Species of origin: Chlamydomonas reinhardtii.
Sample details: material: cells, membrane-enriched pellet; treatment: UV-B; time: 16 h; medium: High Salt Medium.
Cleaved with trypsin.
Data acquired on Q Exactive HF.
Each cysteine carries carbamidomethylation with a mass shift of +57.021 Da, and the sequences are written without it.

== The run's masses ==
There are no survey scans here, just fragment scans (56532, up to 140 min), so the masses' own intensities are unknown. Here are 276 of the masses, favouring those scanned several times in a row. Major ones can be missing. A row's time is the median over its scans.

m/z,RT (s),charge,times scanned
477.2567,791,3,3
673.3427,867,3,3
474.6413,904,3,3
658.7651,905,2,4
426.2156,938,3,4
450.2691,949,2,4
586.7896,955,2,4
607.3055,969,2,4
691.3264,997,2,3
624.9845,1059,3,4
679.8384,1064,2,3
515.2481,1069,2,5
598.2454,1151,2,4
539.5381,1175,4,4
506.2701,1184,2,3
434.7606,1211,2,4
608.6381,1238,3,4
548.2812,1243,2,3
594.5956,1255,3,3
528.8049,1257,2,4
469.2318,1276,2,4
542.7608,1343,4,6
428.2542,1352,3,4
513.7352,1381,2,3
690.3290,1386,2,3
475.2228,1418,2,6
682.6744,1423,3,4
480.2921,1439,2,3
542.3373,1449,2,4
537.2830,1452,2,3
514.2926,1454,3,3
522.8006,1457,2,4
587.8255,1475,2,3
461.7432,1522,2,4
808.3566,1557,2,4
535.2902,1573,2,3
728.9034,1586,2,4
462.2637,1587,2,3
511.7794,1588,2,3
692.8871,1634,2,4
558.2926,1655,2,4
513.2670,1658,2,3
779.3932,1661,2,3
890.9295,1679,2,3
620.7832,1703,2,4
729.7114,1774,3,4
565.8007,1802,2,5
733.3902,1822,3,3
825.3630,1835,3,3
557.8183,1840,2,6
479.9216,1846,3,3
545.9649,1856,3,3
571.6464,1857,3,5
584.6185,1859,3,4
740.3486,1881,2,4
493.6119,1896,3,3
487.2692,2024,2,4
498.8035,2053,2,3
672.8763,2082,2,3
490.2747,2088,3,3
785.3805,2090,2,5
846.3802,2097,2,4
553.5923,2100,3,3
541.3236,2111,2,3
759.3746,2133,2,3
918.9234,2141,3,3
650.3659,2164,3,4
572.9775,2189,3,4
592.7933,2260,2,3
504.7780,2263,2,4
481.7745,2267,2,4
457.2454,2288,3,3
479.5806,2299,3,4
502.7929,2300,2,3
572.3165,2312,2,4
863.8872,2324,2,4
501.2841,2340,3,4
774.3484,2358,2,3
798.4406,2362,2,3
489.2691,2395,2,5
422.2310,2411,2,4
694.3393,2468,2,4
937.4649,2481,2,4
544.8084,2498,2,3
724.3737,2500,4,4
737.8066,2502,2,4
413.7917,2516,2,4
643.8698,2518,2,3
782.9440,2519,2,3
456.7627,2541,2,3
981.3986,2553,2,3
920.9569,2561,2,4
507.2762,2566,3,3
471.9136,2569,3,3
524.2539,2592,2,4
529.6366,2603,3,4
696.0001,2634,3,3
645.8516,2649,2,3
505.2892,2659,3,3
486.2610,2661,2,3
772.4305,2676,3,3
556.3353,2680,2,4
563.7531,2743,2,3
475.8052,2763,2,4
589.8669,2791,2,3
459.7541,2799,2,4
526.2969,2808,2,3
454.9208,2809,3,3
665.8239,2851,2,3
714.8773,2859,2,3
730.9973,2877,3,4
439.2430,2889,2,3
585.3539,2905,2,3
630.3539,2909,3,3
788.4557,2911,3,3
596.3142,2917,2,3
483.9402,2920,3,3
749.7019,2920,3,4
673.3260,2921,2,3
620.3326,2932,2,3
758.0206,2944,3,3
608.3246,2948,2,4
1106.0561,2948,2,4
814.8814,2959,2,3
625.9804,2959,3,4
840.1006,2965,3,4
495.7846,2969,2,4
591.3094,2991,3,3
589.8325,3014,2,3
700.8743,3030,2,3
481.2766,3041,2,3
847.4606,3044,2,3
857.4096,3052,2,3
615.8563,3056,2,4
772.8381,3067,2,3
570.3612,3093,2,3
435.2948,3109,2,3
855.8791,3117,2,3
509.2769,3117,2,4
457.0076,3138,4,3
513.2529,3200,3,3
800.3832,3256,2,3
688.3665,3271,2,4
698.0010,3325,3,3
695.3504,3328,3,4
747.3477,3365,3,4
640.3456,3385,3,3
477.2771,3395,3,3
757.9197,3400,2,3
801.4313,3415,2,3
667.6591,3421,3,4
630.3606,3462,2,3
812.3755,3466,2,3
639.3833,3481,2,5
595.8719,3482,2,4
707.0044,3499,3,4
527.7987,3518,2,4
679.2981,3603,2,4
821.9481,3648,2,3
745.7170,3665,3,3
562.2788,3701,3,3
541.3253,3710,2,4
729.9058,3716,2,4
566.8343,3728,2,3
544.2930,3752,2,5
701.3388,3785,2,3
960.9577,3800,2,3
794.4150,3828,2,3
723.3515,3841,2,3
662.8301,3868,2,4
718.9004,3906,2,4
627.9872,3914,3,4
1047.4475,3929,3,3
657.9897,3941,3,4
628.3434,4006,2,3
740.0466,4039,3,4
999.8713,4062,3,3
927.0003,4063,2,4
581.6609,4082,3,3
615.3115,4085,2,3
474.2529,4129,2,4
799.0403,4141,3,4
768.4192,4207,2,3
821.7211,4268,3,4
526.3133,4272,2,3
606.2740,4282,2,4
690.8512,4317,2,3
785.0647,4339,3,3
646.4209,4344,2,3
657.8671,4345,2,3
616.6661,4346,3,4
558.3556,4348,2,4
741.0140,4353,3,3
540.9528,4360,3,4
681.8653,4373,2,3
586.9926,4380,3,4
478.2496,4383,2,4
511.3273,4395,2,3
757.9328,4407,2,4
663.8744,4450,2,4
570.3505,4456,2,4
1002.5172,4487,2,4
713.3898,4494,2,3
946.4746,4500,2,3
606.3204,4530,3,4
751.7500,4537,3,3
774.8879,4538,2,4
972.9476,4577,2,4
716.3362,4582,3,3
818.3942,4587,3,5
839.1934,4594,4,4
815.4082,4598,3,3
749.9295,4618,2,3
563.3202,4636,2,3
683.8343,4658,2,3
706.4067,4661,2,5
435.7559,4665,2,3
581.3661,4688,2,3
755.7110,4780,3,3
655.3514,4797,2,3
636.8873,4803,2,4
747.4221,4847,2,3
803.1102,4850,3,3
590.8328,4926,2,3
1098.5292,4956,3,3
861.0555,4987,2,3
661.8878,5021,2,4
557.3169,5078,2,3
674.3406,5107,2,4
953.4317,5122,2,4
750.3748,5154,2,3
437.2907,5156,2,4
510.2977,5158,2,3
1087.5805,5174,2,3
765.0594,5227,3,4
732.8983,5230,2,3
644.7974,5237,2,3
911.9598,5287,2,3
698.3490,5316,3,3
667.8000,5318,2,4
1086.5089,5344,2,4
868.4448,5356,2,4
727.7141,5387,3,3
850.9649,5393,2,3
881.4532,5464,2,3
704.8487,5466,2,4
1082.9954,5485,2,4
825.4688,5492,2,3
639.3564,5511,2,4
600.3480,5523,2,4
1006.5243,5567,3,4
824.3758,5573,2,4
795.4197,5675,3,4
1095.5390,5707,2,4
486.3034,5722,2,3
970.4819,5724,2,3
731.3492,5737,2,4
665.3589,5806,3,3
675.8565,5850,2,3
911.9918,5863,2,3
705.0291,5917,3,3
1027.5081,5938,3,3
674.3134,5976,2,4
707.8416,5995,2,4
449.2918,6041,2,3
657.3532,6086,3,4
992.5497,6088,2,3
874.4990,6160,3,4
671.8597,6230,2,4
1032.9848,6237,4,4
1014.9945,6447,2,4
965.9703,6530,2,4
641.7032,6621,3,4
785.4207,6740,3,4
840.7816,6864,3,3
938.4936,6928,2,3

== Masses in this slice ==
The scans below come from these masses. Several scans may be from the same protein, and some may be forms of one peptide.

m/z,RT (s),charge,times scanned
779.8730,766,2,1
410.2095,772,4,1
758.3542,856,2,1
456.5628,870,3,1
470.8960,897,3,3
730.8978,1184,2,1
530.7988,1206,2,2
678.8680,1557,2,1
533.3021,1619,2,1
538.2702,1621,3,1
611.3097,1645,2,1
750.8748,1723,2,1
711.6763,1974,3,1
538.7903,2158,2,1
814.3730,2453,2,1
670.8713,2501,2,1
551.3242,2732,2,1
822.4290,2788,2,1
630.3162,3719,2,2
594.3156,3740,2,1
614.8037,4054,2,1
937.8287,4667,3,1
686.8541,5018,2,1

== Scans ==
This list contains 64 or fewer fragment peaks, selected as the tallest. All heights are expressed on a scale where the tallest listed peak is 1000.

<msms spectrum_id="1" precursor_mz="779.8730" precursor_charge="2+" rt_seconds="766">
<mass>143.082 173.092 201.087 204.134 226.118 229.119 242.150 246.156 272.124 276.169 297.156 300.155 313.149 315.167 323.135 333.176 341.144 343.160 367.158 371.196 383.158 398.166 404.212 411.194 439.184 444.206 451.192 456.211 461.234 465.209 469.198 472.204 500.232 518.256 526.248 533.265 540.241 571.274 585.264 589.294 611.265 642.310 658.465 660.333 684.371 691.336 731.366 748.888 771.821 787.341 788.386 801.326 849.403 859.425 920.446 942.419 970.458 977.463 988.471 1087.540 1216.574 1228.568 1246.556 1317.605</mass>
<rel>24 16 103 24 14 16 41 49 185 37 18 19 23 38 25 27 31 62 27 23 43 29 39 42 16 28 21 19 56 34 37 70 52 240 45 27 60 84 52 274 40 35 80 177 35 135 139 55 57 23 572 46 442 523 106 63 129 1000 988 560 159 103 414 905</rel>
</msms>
Ranking:
1) AEAAEVEAGAAAGGAEGK	99%
From: tRNA (adenine(58)-N(1))-methyltransferase (CHLRE_05g244236v5, A0A2K3DSA0)
Assignments: 143.082 is internal AA; 173.092 is a2; 201.087 is b2; 204.134 is y2; 229.119 is internal EV; 272.124 is b3; 300.155 is internal AEV; 315.167 is y3-H2O; 333.176 is y3; 343.160 is b4; 404.212 is y4; 444.206 is y5-NH3; 461.234 is y5; 472.204 is b5; 518.256 is y6; 571.274 is b6; 589.294 is y7; 642.310 is y8-H2O; 660.333 is y8; 731.366 is y9; 788.386 is y10; 859.425 is y11; 970.458 is b11; 988.471 is y12; 1087.540 is y13; 1216.574 is y14

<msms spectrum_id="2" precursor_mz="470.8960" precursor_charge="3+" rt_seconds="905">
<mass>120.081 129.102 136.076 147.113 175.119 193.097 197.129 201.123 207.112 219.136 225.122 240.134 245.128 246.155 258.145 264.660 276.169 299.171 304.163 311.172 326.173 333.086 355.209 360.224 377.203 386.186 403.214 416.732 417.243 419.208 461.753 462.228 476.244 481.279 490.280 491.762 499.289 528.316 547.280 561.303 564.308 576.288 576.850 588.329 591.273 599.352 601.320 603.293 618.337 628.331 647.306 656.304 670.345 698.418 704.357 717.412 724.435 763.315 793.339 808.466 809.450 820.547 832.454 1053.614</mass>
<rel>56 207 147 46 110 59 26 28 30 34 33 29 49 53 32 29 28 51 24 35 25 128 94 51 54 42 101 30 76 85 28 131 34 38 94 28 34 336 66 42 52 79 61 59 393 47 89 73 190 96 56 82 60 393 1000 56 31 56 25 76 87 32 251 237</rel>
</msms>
Ranking:
1) VCGDFKLESEAR	99%
From: Pherophorin domain-containing protein (CHLRE_05g238687v5, A0A2K3DT09)
Assignments: 120.081 is F immonium; 175.119 is y1; 246.155 is y2; 333.086 is internal CGD; 416.732 is y7^2+; 462.228 is y4; 576.288 is y10^2+; 591.273 is y5; 656.304 is y11^2+; 704.357 is y6; 832.454 is y7

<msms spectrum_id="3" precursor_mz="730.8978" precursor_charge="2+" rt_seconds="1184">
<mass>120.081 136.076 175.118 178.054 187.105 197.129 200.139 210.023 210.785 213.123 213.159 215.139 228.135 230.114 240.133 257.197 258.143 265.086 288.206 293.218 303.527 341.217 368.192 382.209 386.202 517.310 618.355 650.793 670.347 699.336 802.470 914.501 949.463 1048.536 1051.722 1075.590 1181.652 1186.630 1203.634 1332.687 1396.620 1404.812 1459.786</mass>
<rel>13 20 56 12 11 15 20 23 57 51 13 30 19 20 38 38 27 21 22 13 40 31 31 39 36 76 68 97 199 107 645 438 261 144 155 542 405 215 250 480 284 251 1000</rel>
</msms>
Ranking:
1) KEQCLALTTQLR	99%
From: Photosystem I reaction center subunit II, chloroplastic (psaD, Q39615)
Assignments: 175.118 is y1; 240.133 is b2-H2O; 258.143 is b2; 288.206 is y2; 368.192 is b3-H2O; 386.202 is b3; 517.310 is y4; 618.355 is y5; 802.470 is y7; 1075.590 is y9; 1186.630 is y10-NH3; 1203.634 is y10; 1332.687 is y11

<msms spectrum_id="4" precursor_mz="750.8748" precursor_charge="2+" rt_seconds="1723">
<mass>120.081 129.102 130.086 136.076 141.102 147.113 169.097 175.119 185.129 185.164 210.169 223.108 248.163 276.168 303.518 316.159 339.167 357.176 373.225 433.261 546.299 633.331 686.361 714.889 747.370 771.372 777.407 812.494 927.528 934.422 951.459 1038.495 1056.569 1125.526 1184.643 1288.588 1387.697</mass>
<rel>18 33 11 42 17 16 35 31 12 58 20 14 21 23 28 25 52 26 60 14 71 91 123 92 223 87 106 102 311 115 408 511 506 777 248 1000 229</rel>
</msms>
Ranking:
1) LVYSSGFNSGSLGGR	99%
From: Plastid lipid-associated protein/fibrillin conserved domain-containing protein (CHLRE_02g143667v5, A0A2K3E4L0)
Assignments: 120.081 is F immonium; 136.076 is Y immonium; 175.119 is y1; 185.164 is a2; 546.299 is y6; 633.331 is y7; 747.370 is y8; 951.459 is y10; 1038.495 is y11; 1125.526 is y12; 1288.588 is y13

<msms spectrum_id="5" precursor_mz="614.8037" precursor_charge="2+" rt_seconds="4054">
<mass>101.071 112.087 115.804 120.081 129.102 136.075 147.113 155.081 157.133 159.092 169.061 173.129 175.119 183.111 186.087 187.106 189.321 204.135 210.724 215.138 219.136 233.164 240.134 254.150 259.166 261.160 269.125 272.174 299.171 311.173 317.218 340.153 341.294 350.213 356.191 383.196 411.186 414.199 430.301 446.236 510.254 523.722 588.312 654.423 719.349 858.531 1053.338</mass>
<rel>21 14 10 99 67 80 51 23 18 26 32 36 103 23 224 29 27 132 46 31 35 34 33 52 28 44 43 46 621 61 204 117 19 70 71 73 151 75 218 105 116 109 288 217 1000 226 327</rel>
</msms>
Ranking:
1) [Gln->pyro-Glu]-QLDAVMAAAAER	99%
From: Cytochrome P450 (CHLRE_08g384000v5, A0A2K3DI95)
Assignments: 101.071 is Q immonium; 112.087 is R-NH3 immonium; 175.119 is y1; 340.153 is b3; 383.196 is a4; 411.186 is b4; 446.236 is y4; 510.254 is b5; 588.312 is y6; 719.349 is y7

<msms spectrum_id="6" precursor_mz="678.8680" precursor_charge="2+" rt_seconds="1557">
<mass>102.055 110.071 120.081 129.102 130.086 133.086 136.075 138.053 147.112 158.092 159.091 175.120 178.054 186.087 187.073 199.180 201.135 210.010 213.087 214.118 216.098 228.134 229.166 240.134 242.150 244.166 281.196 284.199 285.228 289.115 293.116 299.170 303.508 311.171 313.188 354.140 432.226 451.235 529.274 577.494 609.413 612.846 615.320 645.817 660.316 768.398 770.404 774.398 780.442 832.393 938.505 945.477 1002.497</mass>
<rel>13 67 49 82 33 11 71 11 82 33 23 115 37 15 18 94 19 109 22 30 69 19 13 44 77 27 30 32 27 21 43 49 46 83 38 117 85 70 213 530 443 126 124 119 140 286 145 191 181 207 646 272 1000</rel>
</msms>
Ranking:
1) ILQGLGVM[Oxidation]PGAER	95%
From: MT4 (Q944P3)
Assignments: 102.055 is E immonium; 158.092 is y1-NH3; 175.120 is y1; 199.180 is a2; 228.134 is internal GLG; 299.170 is internal LQG; 432.226 is y4; 529.274 is y5; 768.398 is y8-CH4SO; 832.393 is y8; 938.505 is y10-CH4SO; 945.477 is y9; 1002.497 is y10

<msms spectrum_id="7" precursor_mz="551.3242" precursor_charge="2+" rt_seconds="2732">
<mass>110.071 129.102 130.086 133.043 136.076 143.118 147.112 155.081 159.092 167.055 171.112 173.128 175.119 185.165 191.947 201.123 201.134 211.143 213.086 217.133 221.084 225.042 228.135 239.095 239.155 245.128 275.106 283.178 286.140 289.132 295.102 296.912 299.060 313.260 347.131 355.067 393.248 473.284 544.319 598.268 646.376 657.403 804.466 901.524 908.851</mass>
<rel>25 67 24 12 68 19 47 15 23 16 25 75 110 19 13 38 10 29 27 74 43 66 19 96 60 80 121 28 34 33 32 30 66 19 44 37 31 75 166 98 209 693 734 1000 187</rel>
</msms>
Ranking:
1) TVPFLAQAVR	99%
From: Inosine-5'-monophosphate dehydrogenase (CHLRE_14g614300v5, A8JAP7)
Assignments: 143.118 is internal AV-CO; 171.112 is internal AV; 173.128 is a2; 175.119 is y1; 201.123 is b2; 217.133 is internal PF-CO; 245.128 is internal PF; 473.284 is y4; 544.319 is y5; 657.403 is y6; 804.466 is y7; 901.524 is y8

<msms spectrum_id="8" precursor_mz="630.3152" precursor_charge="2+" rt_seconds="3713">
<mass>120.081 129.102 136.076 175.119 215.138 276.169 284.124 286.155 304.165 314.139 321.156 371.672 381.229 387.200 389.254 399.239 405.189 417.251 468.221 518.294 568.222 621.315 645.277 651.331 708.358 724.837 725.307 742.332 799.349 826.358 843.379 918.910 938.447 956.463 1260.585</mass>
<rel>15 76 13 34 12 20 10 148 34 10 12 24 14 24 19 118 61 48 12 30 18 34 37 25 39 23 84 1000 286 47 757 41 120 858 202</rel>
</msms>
Ranking:
1) [Formyl]-FKLTPCFYR	85%
From: Photosystem I reaction center subunit II, chloroplastic (psaD, Q39615)
Assignments: 120.081 is F immonium; 136.076 is Y immonium; 175.119 is y1; 215.138 is internal LT; 276.169 is a2; 286.155 is b2-H2O; 304.165 is b2; 321.156 is y2-NH3; 371.672 is y5^2+; 389.254 is a3; 399.239 is b3-H2O; 417.251 is b3; 468.221 is y3-NH3; 518.294 is b4; 568.222 is internal PCFY; 621.315 is p-H2O^2+; 645.277 is y4; 725.307 is y5-NH3; 742.332 is y5; 826.358 is y6-NH3; 843.379 is y6; 938.447 is y7-H2O; 956.463 is y7

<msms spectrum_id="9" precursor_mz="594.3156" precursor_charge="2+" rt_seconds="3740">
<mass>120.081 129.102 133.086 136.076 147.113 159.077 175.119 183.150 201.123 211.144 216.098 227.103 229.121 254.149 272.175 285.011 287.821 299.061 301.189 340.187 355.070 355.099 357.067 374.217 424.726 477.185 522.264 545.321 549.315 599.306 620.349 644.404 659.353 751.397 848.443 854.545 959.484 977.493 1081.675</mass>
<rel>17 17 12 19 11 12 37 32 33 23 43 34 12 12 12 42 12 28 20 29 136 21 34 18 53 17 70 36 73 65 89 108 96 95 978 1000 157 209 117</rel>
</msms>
Ranking:
1) LPEPMAFLNR	99%
From: Methyltransferase type 11 domain-containing protein (CHLRE_12g503650v5, A8IJL8)
Assignments: 120.081 is F immonium; 175.119 is y1; 183.150 is a2; 211.144 is b2; 227.103 is internal PE; 340.187 is b3; 424.726 is y7^2+; 549.315 is y4; 620.349 is y5; 751.397 is y6; 848.443 is y7; 959.484 is y8-H2O; 977.493 is y8
Further peaks fit a co-eluting peptide: TGGLGDVTGGLPIELVKR [z=3] - 159.077 is b2; 216.098 is b3; 644.404 is y5; 854.545 is y7; 1081.675 is y10

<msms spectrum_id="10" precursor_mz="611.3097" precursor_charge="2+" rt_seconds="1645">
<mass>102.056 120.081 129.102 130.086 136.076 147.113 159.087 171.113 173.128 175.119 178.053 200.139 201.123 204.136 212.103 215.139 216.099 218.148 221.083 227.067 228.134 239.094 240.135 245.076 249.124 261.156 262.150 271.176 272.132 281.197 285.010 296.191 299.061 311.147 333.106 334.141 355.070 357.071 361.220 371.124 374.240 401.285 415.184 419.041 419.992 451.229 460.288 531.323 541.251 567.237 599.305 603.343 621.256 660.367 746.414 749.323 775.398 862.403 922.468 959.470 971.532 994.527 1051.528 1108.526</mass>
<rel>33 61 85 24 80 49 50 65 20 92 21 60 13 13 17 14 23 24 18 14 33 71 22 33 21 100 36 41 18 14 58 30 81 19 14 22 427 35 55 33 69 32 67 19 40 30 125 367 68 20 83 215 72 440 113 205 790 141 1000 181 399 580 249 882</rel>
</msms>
Ranking:
1) LGEFDEAVVSR	99%
From: ABC transporter domain-containing protein (CHLRE_10g439000v5, A0A2K3DAD7)
Assignments: 102.056 is E immonium; 120.081 is F immonium; 171.113 is b2; 175.119 is y1; 227.067 is internal DE-H2O; 245.076 is internal DE; 262.150 is y2; 334.141 is internal GEF; 361.220 is y3; 415.184 is internal DEAV; 460.288 is y4; 531.323 is y5; 660.367 is y6; 775.398 is y7; 922.468 is y8; 1108.526 is y10

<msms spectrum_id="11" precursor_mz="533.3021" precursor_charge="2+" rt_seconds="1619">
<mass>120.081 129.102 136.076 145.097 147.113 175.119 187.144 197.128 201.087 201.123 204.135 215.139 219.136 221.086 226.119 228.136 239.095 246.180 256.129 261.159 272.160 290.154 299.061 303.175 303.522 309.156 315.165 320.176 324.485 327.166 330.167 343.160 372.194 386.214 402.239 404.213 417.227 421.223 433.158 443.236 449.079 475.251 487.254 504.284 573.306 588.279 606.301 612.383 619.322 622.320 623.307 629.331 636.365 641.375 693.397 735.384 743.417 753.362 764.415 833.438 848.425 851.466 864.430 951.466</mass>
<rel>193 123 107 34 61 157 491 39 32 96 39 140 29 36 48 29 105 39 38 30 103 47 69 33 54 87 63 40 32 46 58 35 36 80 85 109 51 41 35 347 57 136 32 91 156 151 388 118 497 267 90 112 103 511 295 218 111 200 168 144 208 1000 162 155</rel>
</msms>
Ranking:
1) TLGTGGFSVVK	99%
From: Gliding motility related CaM kinase (CHLRE_16g665364v5, Q6V8K6)
Assignments: 120.081 is F immonium; 129.102 is y1-H2O; 147.113 is y1; 187.144 is a2; 197.128 is b2-H2O; 215.139 is b2; 246.180 is y2; 272.160 is b3; 417.227 is y9-H2O^2+; 487.254 is b6; 636.365 is y6; 693.397 is y7; 833.438 is y9-H2O; 851.466 is y9

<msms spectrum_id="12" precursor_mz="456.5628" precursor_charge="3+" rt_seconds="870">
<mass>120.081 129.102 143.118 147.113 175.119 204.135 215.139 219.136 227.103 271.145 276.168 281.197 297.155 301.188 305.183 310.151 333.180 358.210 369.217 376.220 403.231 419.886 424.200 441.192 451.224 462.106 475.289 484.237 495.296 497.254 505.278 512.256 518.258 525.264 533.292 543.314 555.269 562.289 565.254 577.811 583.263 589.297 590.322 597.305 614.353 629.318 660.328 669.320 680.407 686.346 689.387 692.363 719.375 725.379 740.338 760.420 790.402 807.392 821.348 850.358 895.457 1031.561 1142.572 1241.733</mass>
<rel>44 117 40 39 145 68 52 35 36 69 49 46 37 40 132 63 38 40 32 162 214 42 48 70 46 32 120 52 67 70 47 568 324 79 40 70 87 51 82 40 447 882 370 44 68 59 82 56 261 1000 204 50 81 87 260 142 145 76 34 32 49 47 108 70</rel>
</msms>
Ranking:
1) ATHMAAVPADIDR	99%
From: Methyltransferase type 11 domain-containing protein (CHLRE_12g503650v5, A8IJL8)
Assignments: 175.119 is y1; 310.151 is b3; 403.231 is y3; 441.192 is b4; 518.258 is y4; 555.269 is a6; 565.254 is b6-H2O; 583.263 is b6; 589.297 is y5; 669.320 is y6-NH3; 686.346 is y6
Further peaks fit a co-eluting peptide: VKVNAPAVDVATGK [z=3] - 147.113 is y1; 204.135 is y2; 305.183 is y3; 376.220 is y4; 475.289 is y5; 680.407 is b7; 689.387 is y7; 760.420 is y8

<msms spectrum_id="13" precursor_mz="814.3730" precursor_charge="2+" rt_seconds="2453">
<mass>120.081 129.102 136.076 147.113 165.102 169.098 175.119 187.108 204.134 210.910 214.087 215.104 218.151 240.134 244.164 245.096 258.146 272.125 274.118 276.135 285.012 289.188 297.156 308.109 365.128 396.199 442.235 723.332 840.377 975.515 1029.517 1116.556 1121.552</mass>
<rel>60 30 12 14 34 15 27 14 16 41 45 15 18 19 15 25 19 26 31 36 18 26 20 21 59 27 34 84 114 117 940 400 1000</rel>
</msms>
Ranking:
1) FCGFSPCIEQVQR	90%
From: tRNA (adenine(58)-N(1))-methyltransferase (CHLRE_05g244236v5, A0A2K3DSA0)
Assignments: 120.081 is F immonium; 175.119 is y1; 308.109 is b2; 365.128 is b3; 1029.517 is y8; 1116.556 is y9

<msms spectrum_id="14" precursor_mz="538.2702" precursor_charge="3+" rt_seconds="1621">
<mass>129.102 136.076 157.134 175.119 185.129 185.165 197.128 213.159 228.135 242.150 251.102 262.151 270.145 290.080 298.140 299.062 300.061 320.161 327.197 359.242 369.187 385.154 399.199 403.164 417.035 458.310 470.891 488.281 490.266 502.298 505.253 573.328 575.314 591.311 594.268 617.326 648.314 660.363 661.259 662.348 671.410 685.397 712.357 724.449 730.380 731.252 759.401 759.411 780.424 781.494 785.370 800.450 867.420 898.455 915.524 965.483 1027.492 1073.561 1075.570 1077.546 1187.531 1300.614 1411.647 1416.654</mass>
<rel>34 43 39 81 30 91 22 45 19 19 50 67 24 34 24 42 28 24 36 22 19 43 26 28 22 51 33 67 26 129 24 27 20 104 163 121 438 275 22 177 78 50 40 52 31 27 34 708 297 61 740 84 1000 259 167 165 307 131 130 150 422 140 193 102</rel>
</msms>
Ranking:
1) LAQLCELHCEALR	99%
From: Methyltransferase type 11 domain-containing protein (CHLRE_12g503650v5, A8IJL8)
Assignments: 157.134 is a2; 175.119 is y1; 185.129 is b2; 359.242 is y3; 385.154 is internal LCE-H2O; 403.164 is internal LCE; 488.281 is y4; 505.253 is y8-H2O^2+; 594.268 is y9^2+; 648.314 is y5; 785.370 is y6; 898.455 is y7; 965.483 is b8; 1027.492 is y8; 1187.531 is y9; 1300.614 is y10; 1411.647 is y11-NH3

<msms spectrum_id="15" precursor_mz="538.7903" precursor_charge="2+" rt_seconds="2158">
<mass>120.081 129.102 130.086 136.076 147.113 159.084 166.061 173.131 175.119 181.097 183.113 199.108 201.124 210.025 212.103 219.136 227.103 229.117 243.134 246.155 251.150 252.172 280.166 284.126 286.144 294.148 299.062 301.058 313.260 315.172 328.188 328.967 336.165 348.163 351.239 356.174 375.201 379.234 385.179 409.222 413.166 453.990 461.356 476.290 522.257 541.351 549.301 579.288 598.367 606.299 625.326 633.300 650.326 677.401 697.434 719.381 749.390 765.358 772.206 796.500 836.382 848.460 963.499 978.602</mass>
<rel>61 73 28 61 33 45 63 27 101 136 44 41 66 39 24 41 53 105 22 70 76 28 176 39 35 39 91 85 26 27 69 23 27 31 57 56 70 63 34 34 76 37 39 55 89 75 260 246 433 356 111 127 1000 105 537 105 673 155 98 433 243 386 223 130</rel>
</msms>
Ranking:
1) IDVVAGFEAR	99%
From: adenine phosphoribosyltransferase (CHLRE_17g704850v5, A8IPS8)
Assignments: 120.081 is F immonium; 175.119 is y1; 201.124 is a2; 229.117 is b2; 246.155 is y2; 328.188 is b3; 375.201 is y3; 522.257 is y4; 579.288 is y5; 633.300 is y6-NH3; 650.326 is y6; 749.390 is y7; 848.460 is y8; 963.499 is y9

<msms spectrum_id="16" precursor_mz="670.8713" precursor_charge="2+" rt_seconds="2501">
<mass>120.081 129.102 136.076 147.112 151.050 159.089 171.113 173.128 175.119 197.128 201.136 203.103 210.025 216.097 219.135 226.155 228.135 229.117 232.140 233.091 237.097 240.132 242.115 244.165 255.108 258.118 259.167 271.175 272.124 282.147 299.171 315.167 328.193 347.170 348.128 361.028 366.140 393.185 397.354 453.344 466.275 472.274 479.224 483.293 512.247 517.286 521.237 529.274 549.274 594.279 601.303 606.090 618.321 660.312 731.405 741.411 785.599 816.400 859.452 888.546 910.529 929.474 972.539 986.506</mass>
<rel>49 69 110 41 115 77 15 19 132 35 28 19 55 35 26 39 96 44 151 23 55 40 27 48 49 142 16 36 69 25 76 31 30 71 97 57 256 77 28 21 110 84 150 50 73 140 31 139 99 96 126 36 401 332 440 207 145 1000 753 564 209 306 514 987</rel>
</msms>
Compared with scan 6, the neutral mass is about 15.99 Da lighter. Recurring here: scan 6's y1 and y5. Shifted by that mass: scan 6's y8 to 816.400, y10 to 986.506.
Ranking:
1) ILQGLGVMPGAER	99%
From: MT4 (Q944P3)
Assignments: 175.119 is y1; 228.135 is internal GLG; 299.171 is internal LQG; 512.247 is y5-NH3; 529.274 is y5; 549.274 is y11-NH3^2+; 660.312 is y6; 816.400 is y8; 986.506 is y10

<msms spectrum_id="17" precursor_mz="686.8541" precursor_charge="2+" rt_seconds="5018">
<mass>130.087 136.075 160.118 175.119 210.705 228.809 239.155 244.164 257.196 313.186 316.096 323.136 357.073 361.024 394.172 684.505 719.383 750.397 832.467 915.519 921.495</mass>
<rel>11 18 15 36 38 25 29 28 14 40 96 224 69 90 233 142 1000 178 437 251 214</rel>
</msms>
Ranking:
1) [Gln->pyro-Glu]-QPNAFLPFGVGSR	90%
From: Cytochrome P450 (CHLRE_08g384000v5, A0A2K3DI95)
Assignments: 175.119 is y1; 323.136 is b3; 394.172 is b4; 719.383 is y7; 832.467 is y8

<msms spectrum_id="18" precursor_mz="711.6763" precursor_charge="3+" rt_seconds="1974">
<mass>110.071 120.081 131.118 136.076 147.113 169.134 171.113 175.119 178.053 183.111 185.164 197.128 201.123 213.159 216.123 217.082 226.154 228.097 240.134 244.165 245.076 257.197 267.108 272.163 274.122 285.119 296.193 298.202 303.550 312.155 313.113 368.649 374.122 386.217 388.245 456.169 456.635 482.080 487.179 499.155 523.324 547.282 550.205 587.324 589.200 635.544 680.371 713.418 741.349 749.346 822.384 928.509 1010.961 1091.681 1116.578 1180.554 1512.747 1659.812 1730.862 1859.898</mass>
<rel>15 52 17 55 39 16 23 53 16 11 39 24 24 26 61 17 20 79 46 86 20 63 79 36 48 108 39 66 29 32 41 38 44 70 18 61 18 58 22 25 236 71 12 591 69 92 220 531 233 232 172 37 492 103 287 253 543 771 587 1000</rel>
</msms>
Ranking:
1) ICEAFGANRYPLPEEPNR	90%
From: V-type proton ATPase subunit a (CHLRE_04g220350v5, A0A2K3DU84)
Assignments: 120.081 is F immonium; 136.076 is Y immonium; 175.119 is y1; 274.122 is b2; 386.217 is y3; 741.349 is y6; 1512.747 is y13; 1659.812 is y14; 1730.862 is y15; 1859.898 is y16

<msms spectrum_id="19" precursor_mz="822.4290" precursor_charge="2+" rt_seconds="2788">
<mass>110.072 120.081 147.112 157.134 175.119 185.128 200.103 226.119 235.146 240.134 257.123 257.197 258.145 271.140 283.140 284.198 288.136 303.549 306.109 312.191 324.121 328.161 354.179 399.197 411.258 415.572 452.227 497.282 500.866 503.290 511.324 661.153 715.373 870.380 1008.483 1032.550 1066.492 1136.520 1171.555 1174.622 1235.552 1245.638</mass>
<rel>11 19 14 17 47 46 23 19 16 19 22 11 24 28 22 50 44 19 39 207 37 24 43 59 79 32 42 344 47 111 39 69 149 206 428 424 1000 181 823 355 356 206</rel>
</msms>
Ranking:
1) AAGAGAAAAGLFPDSLQR	99%
From: RAP domain-containing protein (CHLRE_02g109050v5, A0A2K3E2S5)
Assignments: 120.081 is F immonium; 175.119 is y1; 200.103 is b3; 257.123 is internal AGAG; 271.140 is b4; 328.161 is b5; 399.197 is b6; 452.227 is b7-H2O; 503.290 is y4; 715.373 is y6; 1032.550 is y9; 1174.622 is y11

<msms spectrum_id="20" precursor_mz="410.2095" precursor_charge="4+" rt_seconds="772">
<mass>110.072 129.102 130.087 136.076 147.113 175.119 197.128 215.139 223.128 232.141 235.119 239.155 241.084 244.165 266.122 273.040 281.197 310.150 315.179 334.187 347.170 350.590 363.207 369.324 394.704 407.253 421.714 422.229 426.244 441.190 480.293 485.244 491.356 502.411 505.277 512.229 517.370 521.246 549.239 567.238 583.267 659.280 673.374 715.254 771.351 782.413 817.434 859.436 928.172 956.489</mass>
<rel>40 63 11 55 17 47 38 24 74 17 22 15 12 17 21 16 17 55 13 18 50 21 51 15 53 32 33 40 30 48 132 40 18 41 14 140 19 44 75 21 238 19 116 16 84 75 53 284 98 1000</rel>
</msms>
Against scan 12, the neutral mass is about 270.14 Da heavier. Recurring here: that scan's b3, b4, b6 and y1. Shifted by that mass: scan 12's y3 to 673.374 (y5 here), y5 to 859.436 (y7 here), y6 to 956.489 (y8 here).
Ranking:
1) ATHMAAVPADIDRNR	99%
From: Methyltransferase type 11 domain-containing protein (CHLRE_12g503650v5, A8IJL8)
Assignments: 110.072 is H immonium; 175.119 is y1; 197.128 is internal VP; 310.150 is b3; 394.704 is y6^2+; 441.190 is b4; 512.229 is b5; 583.267 is b6; 673.374 is y5; 859.436 is y7; 956.489 is y8

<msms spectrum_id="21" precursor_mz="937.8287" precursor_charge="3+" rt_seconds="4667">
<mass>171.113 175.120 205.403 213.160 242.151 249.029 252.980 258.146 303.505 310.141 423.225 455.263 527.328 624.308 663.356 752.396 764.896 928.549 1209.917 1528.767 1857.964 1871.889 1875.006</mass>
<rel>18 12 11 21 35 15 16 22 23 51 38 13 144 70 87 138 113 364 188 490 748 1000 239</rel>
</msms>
Ranking:
1) AVASSAAQVGSILQPLVSHENPPTYFK	60%
From: V-type proton ATPase subunit a (CHLRE_04g220350v5, A0A2K3DU84), if the peptide is right
Assignments: 171.113 is b2; 242.151 is b3; 258.146 is internal VAS; 752.396 is y6; 764.896 is y13^2+; 1528.767 is y13

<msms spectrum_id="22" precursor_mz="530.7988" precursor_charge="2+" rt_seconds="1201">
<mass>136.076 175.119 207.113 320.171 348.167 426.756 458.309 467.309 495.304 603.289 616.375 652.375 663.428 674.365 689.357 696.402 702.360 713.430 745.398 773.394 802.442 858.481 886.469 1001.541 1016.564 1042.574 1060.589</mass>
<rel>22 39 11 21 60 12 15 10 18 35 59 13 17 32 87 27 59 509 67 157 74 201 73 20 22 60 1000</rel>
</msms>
Ranking:
1) [Formyl]-YRPGTVALR	80%
From: Histone H3 type 3 (ch3-IV, P50564) (or a close relative), if the peptide is right
Assignments: 136.076 is Y immonium; 175.119 is y1; 320.171 is a2; 348.167 is b2; 426.756 is y8-NH3^2+; 458.309 is y4; 603.289 is b5; 616.375 is y6; 674.365 is a6; 696.402 is y7-NH3; 702.360 is b6; 713.430 is y7; 745.398 is a7; 773.394 is b7; 1060.589 is p

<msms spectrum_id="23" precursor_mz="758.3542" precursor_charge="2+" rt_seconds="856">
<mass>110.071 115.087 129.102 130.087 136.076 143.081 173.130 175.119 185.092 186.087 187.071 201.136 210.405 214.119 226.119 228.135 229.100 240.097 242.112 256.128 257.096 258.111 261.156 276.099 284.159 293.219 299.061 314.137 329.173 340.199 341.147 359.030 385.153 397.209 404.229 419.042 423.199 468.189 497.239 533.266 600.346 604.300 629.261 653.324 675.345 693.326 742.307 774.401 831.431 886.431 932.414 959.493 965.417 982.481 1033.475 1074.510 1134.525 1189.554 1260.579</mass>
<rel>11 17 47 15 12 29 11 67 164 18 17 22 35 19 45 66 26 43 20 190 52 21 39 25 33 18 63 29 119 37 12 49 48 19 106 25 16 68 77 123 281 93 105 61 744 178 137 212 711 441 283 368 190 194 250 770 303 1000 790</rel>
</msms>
Ranking:
1) [Acetyl]-AAAADDQGVAAETQR	80%
From: Plastid lipid-associated protein/fibrillin conserved domain-containing protein (CHLRE_02g143667v5, A0A2K3E4L0), if the peptide is right
Assignments: 115.087 is internal AA-CO; 143.081 is internal AA; 175.119 is y1; 185.092 is b2; 186.087 is internal QG; 187.071 is internal AD; 214.119 is internal AAA; 228.135 is a3; 256.128 is b3; 258.111 is internal AAD; 404.229 is y3; 533.266 is y4; 604.300 is y5; 675.345 is y6; 693.326 is y14-NH3^2+; 742.307 is b8; 774.401 is y7; 831.431 is y8; 959.493 is y9; 965.417 is b11-H2O; 1074.510 is y10; 1189.554 is y11; 1260.579 is y12

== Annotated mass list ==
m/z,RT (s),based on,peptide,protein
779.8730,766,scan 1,AEAAEVEAGAAAGGAEGK,tRNA (adenine(58)-N(1))-methyltransferase (A0A2K3DSA0)
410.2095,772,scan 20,ATHMAAVPADIDRNR,Methyltransferase type 11 domain-containing protein (A8IJL8)
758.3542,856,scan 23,[Acetyl]-AAAADDQGVAAETQR (uncertain),"Plastid lipid-associated protein/fibrillin conserved domain-containing protein (A0A2K3E4L0), if the peptide is right"
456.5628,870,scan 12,ATHMAAVPADIDR,Methyltransferase type 11 domain-containing protein (A8IJL8)
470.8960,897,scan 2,VCGDFKLESEAR,Pherophorin domain-containing protein (A0A2K3DT09)
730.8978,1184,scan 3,KEQCLALTTQLR,psaD
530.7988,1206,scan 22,[Formyl]-YRPGTVALR (uncertain),"ch3-IV (or a close relative), if the peptide is right"
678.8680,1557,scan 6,ILQGLGVM[Oxidation]PGAER,MT4 (Q944P3)
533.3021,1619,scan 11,TLGTGGFSVVK,Gliding motility related CaM kinase (Q6V8K6)
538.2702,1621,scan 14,LAQLCELHCEALR,Methyltransferase type 11 domain-containing protein (A8IJL8)
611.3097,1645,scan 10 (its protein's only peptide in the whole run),LGEFDEAVVSR,ABC transporter domain-containing protein (A0A2K3DAD7) (rests on one peptide)
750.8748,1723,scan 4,LVYSSGFNSGSLGGR,Plastid lipid-associated protein/fibrillin conserved domain-containing protein (A0A2K3E4L0)
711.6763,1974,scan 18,ICEAFGANRYPLPEEPNR,V-type proton ATPase subunit a (A0A2K3DU84)
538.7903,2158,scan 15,IDVVAGFEAR,adenine phosphoribosyltransferase (A8IPS8)
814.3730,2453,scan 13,FCGFSPCIEQVQR,tRNA (adenine(58)-N(1))-methyltransferase (A0A2K3DSA0)
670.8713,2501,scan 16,ILQGLGVMPGAER,MT4 (Q944P3)
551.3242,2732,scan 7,TVPFLAQAVR,Inosine-5'-monophosphate dehydrogenase (A8JAP7)
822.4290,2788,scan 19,AAGAGAAAAGLFPDSLQR,RAP domain-containing protein (A0A2K3E2S5)
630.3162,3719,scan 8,[Formyl]-FKLTPCFYR,psaD
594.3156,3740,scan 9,LPEPMAFLNR,Methyltransferase type 11 domain-containing protein (A8IJL8)
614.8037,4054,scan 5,[Gln->pyro-Glu]-QLDAVMAAAAER,Cytochrome P450 (A0A2K3DI95)
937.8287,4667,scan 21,AVASSAAQVGSILQPLVSHENPPTYFK (uncertain),"V-type proton ATPase subunit a (A0A2K3DU84), if the peptide is right"
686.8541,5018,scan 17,[Gln->pyro-Glu]-QPNAFLPFGVGSR,Cytochrome P450 (A0A2K3DI95)

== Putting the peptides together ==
- Scans 1 and 13: 2 peptides of tRNA (adenine(58)-N(1))-methyltransferase (CHLRE_05g244236v5, A0A2K3DSA0). These scans cover residues 217-229 and 335-352 of its 403 residues.
- Scans 3 and 8: 2 peptides of Photosystem I reaction center subunit II, chloroplastic (psaD, Q39615). These scans cover residues 118-129 and 132-140 of its 196 residues.
- Scans 5 and 17: 2 peptides of Cytochrome P450 (CHLRE_08g384000v5, A0A2K3DI95). These scans cover residues 188-199 and 1798-1810 of its 1869 residues.
- Scans 9, 12, 14 and 20: 4 peptides of Methyltransferase type 11 domain-containing protein (CHLRE_12g503650v5, A8IJL8). These scans cover residues 87-99, 165-179 and 209-218 of its 308 residues.